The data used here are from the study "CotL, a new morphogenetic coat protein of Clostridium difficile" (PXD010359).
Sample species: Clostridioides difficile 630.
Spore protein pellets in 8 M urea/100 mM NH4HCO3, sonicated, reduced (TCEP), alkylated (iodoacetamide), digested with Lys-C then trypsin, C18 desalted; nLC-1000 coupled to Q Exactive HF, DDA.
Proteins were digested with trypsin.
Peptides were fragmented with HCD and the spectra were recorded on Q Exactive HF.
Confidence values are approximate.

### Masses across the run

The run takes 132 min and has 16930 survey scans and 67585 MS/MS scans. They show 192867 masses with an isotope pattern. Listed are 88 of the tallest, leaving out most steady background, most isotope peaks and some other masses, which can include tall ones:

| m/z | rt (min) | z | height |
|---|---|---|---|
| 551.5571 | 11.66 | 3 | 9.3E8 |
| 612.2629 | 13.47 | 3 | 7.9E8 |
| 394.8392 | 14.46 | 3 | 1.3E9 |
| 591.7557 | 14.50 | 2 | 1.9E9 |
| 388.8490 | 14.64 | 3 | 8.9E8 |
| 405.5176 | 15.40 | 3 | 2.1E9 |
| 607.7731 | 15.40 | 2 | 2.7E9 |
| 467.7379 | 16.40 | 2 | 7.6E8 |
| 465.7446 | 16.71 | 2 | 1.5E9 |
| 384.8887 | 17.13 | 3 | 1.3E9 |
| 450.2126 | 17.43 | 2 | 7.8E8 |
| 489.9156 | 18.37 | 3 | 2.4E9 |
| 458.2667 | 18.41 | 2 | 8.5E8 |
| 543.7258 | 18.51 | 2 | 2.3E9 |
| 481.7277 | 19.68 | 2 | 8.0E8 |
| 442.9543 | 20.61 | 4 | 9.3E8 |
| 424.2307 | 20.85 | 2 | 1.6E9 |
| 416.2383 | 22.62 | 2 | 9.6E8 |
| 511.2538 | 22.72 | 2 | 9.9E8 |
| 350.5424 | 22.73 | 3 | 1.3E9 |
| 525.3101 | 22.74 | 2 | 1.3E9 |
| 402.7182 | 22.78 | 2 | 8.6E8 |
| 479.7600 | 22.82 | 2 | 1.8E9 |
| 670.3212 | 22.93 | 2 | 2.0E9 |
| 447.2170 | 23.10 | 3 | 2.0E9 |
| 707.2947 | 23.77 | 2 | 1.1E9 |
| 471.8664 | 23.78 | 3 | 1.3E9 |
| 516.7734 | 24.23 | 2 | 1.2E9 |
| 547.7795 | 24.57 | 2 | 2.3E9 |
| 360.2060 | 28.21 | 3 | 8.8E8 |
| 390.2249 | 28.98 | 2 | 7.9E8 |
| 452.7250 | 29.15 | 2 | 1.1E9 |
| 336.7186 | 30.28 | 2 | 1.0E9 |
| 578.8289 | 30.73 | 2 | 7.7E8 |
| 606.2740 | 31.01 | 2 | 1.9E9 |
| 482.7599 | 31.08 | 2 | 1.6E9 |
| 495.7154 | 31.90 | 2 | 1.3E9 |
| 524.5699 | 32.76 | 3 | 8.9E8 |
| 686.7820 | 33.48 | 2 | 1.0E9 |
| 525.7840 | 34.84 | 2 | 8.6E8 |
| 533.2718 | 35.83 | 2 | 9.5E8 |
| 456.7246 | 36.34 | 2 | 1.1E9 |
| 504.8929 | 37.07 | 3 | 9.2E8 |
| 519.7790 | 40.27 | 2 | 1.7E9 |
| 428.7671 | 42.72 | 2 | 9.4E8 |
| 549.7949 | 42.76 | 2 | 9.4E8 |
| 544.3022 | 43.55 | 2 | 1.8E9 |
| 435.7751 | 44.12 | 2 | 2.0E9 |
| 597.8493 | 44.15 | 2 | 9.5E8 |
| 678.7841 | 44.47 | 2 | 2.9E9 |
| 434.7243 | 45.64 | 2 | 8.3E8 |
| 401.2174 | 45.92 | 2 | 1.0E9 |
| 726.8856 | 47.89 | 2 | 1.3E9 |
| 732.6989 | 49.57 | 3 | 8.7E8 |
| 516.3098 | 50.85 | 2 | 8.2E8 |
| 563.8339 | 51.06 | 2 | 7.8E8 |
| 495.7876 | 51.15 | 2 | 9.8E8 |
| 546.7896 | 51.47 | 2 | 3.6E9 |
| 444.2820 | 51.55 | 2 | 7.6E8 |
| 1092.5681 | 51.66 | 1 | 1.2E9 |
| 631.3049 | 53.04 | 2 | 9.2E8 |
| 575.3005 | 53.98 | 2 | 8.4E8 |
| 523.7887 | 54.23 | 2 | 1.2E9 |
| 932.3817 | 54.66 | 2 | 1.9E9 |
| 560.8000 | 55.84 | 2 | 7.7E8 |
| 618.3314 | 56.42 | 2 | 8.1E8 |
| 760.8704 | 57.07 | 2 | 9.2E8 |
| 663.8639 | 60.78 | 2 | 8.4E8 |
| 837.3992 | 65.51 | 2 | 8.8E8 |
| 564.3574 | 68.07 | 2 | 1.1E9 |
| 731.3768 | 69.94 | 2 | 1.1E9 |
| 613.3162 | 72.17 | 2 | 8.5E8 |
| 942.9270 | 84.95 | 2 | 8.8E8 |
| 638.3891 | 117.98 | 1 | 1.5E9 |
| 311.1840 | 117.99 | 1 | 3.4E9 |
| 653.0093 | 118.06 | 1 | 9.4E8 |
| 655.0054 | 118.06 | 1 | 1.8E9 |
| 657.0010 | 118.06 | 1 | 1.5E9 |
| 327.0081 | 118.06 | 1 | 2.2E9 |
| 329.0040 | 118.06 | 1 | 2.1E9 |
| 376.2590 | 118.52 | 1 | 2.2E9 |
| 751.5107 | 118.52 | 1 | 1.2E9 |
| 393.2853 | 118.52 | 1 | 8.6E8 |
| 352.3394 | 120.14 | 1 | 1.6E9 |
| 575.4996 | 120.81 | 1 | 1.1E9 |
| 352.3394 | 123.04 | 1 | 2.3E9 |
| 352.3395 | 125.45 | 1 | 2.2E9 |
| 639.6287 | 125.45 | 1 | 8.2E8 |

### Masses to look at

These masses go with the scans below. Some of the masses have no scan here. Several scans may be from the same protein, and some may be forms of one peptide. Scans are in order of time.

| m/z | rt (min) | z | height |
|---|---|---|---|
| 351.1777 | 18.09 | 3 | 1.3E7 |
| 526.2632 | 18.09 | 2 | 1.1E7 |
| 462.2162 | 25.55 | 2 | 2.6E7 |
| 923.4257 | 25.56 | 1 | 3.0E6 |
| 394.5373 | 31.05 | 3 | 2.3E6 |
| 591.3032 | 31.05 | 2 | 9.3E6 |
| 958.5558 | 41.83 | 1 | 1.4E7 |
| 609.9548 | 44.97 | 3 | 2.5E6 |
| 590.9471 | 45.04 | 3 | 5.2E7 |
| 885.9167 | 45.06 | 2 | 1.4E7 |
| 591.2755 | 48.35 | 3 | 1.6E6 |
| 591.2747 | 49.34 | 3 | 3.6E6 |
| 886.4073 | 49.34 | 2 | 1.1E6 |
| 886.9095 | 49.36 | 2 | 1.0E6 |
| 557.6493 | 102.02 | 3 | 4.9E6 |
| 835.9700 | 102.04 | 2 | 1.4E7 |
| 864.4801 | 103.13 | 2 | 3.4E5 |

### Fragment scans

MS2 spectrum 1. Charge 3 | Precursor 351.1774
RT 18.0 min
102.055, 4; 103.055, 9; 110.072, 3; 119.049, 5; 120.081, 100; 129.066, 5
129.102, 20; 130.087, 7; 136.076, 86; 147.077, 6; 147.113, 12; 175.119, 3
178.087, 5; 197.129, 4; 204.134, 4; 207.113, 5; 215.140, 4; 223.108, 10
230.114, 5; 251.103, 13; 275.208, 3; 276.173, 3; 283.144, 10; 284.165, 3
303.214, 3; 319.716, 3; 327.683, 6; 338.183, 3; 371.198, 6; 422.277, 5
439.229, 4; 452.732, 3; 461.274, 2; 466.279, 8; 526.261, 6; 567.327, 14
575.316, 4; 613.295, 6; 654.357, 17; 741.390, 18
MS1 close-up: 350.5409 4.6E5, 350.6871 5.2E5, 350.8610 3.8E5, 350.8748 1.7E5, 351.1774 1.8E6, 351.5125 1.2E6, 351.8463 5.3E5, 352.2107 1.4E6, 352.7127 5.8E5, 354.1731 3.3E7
Possible identities:
1) FYSSTYRK (99%)
Protein: Tetracycline resistance protein Tn5397 (tetM, Q188V1)
Interpreted peaks:
120.081  imm. F
136.076  imm. Y
129.102  y1-H2O
741.390  y6
654.357  y5
567.327  y4
251.103  YS internal
147.113  y1
223.108  YS-CO internal
283.144  a2
466.279  y3
130.087  y1-NH3
327.683  y5²⁺
371.198  y6²⁺
303.214  y2
452.732  y7²⁺
284.165  y4²⁺

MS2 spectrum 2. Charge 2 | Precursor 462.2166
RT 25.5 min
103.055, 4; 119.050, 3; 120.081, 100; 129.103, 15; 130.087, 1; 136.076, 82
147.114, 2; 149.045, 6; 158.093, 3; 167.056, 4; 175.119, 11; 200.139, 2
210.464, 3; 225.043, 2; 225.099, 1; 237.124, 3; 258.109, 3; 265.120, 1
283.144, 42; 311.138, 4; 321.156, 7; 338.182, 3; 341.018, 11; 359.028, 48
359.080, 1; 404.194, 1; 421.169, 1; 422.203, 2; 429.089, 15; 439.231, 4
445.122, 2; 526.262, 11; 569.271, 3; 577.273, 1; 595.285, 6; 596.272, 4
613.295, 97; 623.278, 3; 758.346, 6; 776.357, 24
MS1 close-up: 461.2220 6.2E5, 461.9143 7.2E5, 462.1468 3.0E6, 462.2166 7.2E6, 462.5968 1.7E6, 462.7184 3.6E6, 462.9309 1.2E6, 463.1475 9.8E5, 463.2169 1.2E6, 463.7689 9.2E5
Against scan 1, this peptide measures about 128.09 Da lighter. Moved by the same mass: that scan's y2 to 175.119 (y1 here), y3 to 338.182 (y2 here), y4 to 439.231 (y3 here), y5 to 526.262 (y4 here), y6 to 613.295 (y5 here).
Possible identities:
1) FYSSTYR (99%)
Protein: Tetracycline resistance protein Tn5397 (tetM, Q188V1)
Interpreted peaks:
120.081  imm. F
613.295  y5
136.076  imm. Y
283.144  a2
776.357  y6
526.262  y4
175.119  y1
321.156  y2-NH3
758.346  y6-H2O
595.285  y5-H2O
311.138  b2
596.272  y5-NH3
439.231  y3
158.093  y1-NH3
237.124  TY-CO internal
338.182  y2
422.203  y3-NH3
265.120  TY internal

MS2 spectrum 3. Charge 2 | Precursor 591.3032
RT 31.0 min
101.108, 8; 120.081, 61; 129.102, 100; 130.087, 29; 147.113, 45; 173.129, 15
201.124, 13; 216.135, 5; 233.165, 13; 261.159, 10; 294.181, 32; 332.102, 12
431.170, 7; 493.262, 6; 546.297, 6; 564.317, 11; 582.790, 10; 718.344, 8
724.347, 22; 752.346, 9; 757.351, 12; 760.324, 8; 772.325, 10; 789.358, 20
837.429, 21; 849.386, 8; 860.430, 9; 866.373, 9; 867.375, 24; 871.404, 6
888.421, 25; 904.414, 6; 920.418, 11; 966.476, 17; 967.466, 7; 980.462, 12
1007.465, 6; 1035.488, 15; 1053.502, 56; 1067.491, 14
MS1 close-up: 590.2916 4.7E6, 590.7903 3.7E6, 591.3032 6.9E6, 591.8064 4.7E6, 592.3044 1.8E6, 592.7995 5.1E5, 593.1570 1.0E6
Possible identities:
1) KSELC(+57.02)GNVFK (99%)
Protein: Tetracycline resistance protein Tn5397 (tetM, Q188V1)
Interpreted peaks:
129.102  y1-H2O
120.081  imm. F
1053.502  y9
147.113  y1
294.181  y2
130.087  y1-NH3
888.421  b8
724.347  y6
837.429  y7
789.358  b7
966.476  y8
1035.488  b9
332.102  C(+57.02)GN internal
564.317  y5
772.325  b7-NH3
582.790  prec-NH3²⁺
860.430  a8
101.108  a1
431.170  C(+57.02)GNV internal
871.404  b8-NH3
216.135  b2

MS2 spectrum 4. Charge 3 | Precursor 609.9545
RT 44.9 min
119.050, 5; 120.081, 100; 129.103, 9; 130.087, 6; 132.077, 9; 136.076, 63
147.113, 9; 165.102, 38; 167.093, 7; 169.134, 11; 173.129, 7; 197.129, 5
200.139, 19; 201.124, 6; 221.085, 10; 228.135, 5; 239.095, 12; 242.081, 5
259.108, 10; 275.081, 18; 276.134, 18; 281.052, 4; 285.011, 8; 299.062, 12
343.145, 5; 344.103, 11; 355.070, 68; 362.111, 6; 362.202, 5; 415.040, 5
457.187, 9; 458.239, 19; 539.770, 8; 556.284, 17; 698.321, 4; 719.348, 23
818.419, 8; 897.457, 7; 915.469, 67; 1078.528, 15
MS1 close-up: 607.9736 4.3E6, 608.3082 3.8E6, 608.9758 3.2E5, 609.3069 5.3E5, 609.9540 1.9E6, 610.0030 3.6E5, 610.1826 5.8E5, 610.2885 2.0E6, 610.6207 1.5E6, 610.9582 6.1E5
Possible identities:
1) FQNC(+57.02)SLYPVYH(+57.02)GSAK (75%)
2) anything else (25%)
Protein: Tetracycline resistance protein Tn5397 (tetM, Q188V1), if the peptide is right
Interpreted peaks:
120.081  imm. F
915.469  y8
136.076  imm. Y
719.348  y6
458.239  y8²⁺
200.139  y2-H2O
275.081  NC(+57.02) internal
276.134  b2
556.284  y5
1078.528  y9
344.103  NC(+57.02)S-H2O internal
169.134  PV-CO internal
259.108  b2-NH3
147.113  y1
129.103  y1-H2O
539.770  y9²⁺
818.419  y7
897.457  y8-H2O
201.124  y2-NH3
362.111  NC(+57.02)S internal
130.087  y1-NH3
362.202  y4
197.129  PV internal

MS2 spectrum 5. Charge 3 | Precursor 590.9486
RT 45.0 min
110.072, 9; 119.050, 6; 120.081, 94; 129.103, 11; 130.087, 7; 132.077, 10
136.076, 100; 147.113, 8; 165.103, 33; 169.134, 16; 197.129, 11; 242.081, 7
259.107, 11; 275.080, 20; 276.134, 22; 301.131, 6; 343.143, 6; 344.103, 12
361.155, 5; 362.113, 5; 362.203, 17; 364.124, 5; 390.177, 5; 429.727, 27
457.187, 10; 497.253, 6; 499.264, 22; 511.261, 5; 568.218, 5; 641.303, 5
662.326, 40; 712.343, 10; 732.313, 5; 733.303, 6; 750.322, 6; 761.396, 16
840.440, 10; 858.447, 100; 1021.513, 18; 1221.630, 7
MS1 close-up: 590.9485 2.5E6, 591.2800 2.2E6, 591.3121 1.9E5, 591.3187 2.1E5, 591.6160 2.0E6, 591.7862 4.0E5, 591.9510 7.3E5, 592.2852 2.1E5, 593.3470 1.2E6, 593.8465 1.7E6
Possible identities:
1) FQNC(+57.02)SLYPVYHGSAK (99%)
Protein: Tetracycline resistance protein Tn5397 (tetM, Q188V1)
Interpreted peaks:
136.076  imm. Y
858.447  y8
120.081  imm. F
662.326  y6
429.727  y8²⁺
499.264  y5
276.134  b2
275.080  NC(+57.02) internal
1021.513  y9
362.203  y4
761.396  y7
169.134  PV-CO internal
344.103  NC(+57.02)S-H2O internal
129.103  y1-H2O
259.107  b2-NH3
197.129  PV internal
840.440  y8-H2O
110.072  imm. H
147.113  y1
130.087  y1-NH3
1221.630  y11
301.131  YH internal
497.253  PVYH internal
343.143  C(+57.02)SL-H2O internal
750.322  b6
733.303  b6-NH3
361.155  C(+57.02)SL internal
732.313  b6-H2O
511.261  y9²⁺
390.177  b3
362.113  NC(+57.02)S internal
641.303  PVYHGS internal

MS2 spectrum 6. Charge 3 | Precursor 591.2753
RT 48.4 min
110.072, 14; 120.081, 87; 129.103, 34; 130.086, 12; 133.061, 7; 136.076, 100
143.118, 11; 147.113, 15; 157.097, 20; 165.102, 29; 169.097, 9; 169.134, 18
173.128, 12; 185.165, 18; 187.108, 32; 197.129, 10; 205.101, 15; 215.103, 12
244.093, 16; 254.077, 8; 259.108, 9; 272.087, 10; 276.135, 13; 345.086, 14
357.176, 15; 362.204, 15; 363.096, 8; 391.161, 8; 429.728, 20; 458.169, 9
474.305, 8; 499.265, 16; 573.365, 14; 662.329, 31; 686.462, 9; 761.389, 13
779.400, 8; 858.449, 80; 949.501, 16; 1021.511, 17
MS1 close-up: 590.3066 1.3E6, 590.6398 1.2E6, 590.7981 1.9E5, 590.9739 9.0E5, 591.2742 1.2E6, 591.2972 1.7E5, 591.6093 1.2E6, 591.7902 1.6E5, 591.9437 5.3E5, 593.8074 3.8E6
Relative to scan 5, this peptide measures about 0.98 Da heavier. Shared peaks include scan 5's y1, y4, y5, y6, y7, y8, y8²⁺ and y9. Shifted by that mass: scan 5's b3 to 391.161.
Possible identities:
1) FQN(+0.98)C(+57.02)SLYPVYHGSAK (98%)
Protein: Tetracycline resistance protein Tn5397 (tetM, Q188V1)
Interpreted peaks:
136.076  imm. Y
120.081  imm. F
858.449  y8
129.103  y1-H2O
662.329  y6
429.728  y8²⁺
169.134  PV-CO internal
1021.511  y9
499.265  y5
244.093  QN(+0.98) internal
147.113  y1
362.204  y4
110.072  imm. H
345.086  N(+0.98)C(+57.02)S-H2O internal
276.135  b2
761.389  y7
130.086  y1-NH3
197.129  PV internal
259.108  b2-NH3
363.096  N(+0.98)C(+57.02)S internal
391.161  b3

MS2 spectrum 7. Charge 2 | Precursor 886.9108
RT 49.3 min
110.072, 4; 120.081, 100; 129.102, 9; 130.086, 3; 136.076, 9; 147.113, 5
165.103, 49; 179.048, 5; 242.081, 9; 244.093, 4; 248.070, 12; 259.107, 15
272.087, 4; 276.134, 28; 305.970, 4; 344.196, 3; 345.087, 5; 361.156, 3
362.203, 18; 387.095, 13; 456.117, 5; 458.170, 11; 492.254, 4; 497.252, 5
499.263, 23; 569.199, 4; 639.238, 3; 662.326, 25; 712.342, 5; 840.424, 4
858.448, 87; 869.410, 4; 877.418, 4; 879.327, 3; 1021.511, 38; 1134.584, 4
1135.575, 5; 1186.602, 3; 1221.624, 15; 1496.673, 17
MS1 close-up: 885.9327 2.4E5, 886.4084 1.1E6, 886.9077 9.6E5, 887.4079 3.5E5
Possible identities:
1) FQN(+0.98)C(+57.02)SLYPVYHGSAK at M+1 (90%)
Protein: Tetracycline resistance protein Tn5397 (tetM, Q188V1)
Interpreted peaks:
120.081  imm. F
858.448  y8
1021.511  y9
276.134  b2
662.326  y6
499.263  y5
362.203  y4
1496.673  y13
259.107  b2-NH3
1221.624  y11
248.070  C(+57.02)S internal
136.076  imm. Y
129.102  y1-H2O
497.252  PVYH internal
147.113  y1
1134.584  y10
244.093  QN(+0.98) internal
110.072  imm. H
344.196  y4-H2O
361.156  C(+57.02)SL internal
130.086  y1-NH3

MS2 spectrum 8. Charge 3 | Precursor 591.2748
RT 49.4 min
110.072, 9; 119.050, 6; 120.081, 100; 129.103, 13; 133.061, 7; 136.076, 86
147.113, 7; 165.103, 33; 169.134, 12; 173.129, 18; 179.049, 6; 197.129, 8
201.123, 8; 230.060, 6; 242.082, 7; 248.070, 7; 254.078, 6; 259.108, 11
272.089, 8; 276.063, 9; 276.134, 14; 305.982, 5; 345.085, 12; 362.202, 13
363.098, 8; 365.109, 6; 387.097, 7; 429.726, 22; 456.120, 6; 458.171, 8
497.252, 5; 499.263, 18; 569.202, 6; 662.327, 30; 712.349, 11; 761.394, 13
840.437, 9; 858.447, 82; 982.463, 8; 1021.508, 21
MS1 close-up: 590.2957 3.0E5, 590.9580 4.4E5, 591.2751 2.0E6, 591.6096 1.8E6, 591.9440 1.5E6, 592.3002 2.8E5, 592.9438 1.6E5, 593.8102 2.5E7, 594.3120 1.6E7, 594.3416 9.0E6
Same precursor as scan 6. Shared peaks include scan 6's y1, y4, y5, y6, y7, y8, y8²⁺ and y9.
Possible identities:
1) FQN(+0.98)C(+57.02)SLYPVYHGSAK (90%)
Protein: Tetracycline resistance protein Tn5397 (tetM, Q188V1)
Interpreted peaks:
120.081  imm. F
136.076  imm. Y
858.447  y8
662.327  y6
429.726  y8²⁺
1021.508  y9
499.263  y5
276.134  b2
129.103  y1-H2O
761.394  y7
362.202  y4
169.134  PV-CO internal
345.085  N(+0.98)C(+57.02)S-H2O internal
259.108  b2-NH3
276.063  N(+0.98)C(+57.02) internal
110.072  imm. H
840.437  y8-H2O
363.098  N(+0.98)C(+57.02)S internal
197.129  PV internal
201.123  y2-NH3
147.113  y1
248.070  C(+57.02)S internal
230.060  C(+57.02)S-H2O internal
497.252  PVYH internal

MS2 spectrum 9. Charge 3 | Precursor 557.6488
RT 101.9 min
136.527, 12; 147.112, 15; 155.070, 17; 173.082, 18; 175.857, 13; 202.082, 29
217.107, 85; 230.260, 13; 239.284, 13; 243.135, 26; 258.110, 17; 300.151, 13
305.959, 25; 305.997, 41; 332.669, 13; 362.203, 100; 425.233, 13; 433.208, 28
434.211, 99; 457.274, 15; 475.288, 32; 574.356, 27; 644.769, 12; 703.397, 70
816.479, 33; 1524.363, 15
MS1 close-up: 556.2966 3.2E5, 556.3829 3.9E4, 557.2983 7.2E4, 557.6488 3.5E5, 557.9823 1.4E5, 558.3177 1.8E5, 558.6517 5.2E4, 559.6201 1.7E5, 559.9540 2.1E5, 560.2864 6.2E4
Possible identities:
1) SNIGIEQLIEVITNK (99%)
Protein: Tetracycline resistance protein Tn5397 (tetM, Q188V1)
Interpreted peaks:
362.203  y3
703.397  y6
816.479  y7
475.288  y4
202.082  b2
574.356  y5
243.135  IE internal
258.110  EQ internal
457.274  y4-H2O
147.112  y1

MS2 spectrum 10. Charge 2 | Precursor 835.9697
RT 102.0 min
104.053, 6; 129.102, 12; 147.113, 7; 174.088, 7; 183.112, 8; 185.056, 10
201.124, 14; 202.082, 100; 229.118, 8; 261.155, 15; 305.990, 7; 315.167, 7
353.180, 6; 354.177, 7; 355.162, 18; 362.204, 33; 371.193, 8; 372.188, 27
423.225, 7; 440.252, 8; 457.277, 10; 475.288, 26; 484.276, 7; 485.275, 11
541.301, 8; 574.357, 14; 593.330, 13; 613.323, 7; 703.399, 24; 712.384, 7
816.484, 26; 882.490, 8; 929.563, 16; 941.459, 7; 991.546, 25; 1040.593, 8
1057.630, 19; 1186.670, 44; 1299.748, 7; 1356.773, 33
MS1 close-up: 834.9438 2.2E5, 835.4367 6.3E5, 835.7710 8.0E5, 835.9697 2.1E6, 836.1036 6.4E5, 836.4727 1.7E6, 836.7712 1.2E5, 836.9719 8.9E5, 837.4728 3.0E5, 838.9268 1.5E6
Same neutral mass as scan 9, in a different charge state and at about the same time. Shared peaks include that scan's b2, y1, y3, y4, y5, y6 and y7.
Possible identities:
1) SNIGIEQLIEVITNK (99%)
Protein: Tetracycline resistance protein Tn5397 (tetM, Q188V1)
Interpreted peaks:
202.082  b2
1186.670  y10
1356.773  y12
362.204  y3
372.188  b4
816.484  y7
475.288  y4
703.399  y6
1057.630  y9
355.162  b4-NH3
929.563  y8
261.155  y2
574.357  y5
129.102  y1-H2O
485.275  b5
457.277  y4-H2O
185.056  b2-NH3
371.193  IEQ internal
1040.593  y9-NH3
354.177  b4-H2O
315.167  b3
174.088  a2
147.113  y1
484.276  IEQL internal
1299.748  y11
353.180  IEQ-H2O internal
Apparently also in the isolation window: EVLNDEVAALMLTNPSTLGLFEK (3+, m/z 835.43): b2 229.118, y3 423.225, y5 593.330, b9 941.459, y9 991.546

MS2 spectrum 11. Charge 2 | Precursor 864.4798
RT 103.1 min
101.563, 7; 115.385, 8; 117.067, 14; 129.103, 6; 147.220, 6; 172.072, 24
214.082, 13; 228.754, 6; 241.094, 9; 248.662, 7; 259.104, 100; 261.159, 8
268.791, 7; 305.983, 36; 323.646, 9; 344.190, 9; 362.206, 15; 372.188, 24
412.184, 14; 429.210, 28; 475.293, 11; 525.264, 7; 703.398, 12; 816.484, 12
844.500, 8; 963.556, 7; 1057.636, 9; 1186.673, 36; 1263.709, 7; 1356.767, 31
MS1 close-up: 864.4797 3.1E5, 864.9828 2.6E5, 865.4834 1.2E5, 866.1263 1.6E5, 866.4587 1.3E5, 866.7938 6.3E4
Against scan 10, this peptide measures about 57.02 Da heavier. The peaks in common include that scan's y2, y3, y4, y6, y7, y9, y10 and y12. Shifted by that mass: scan 10's b2 to 259.104, b3 to 372.188, b4 to 429.210.
Possible identities:
1) (+57.02)-SNIGIEQLIEVITNK (70%)
2) anything else (30%)
Protein: Tetracycline resistance protein Tn5397 (tetM, Q188V1), if the peptide is right
Interpreted peaks:
259.104  b2
1186.673  y10
1356.767  y12
429.210  b4
372.188  b3
362.206  y3
117.067  a1
412.184  b4-NH3
703.398  y6
816.484  y7
475.293  y4
1057.636  y9
344.190  a3
241.094  b2-H2O
261.159  y2
525.264  b5-NH3
129.103  y1-H2O

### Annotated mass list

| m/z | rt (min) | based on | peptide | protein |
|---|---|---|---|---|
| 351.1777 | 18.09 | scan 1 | FYSSTYRK | tetM |
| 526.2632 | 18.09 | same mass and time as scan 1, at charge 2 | FYSSTYRK | tetM |
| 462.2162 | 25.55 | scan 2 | FYSSTYR | tetM |
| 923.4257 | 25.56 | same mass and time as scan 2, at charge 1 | FYSSTYR | tetM |
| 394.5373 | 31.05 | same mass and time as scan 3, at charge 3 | KSELC(+57.02)GNVFK | tetM |
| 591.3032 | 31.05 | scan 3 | KSELC(+57.02)GNVFK | tetM |
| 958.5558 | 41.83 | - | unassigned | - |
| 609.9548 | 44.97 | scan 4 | FQNC(+57.02)SLYPVYH(+57.02)GSAK (uncertain) | tetM, if the peptide is right |
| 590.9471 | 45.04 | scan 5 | FQNC(+57.02)SLYPVYHGSAK | tetM |
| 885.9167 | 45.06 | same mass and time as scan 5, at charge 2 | FQNC(+57.02)SLYPVYHGSAK | tetM |
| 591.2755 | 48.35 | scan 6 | FQN(+0.98)C(+57.02)SLYPVYHGSAK | tetM |
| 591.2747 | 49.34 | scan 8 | FQN(+0.98)C(+57.02)SLYPVYHGSAK | tetM |
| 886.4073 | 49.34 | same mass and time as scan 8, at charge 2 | FQN(+0.98)C(+57.02)SLYPVYHGSAK | tetM |
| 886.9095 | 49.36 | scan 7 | FQN(+0.98)C(+57.02)SLYPVYHGSAK at M+1 | tetM |
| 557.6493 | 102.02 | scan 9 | SNIGIEQLIEVITNK | tetM |
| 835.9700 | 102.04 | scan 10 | SNIGIEQLIEVITNK | tetM |
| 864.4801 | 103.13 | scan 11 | (+57.02)-SNIGIEQLIEVITNK (uncertain) | tetM, if the peptide is right |

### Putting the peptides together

- Scans 1, 2, 3, 5, 6, 7, 8, 9 and 10: 5 peptides of Tetracycline resistance protein Tn5397 (tetM, Q188V1). These scans cover residues 208-255 of its 639 residues. Scans 4 and 11 may belong here too.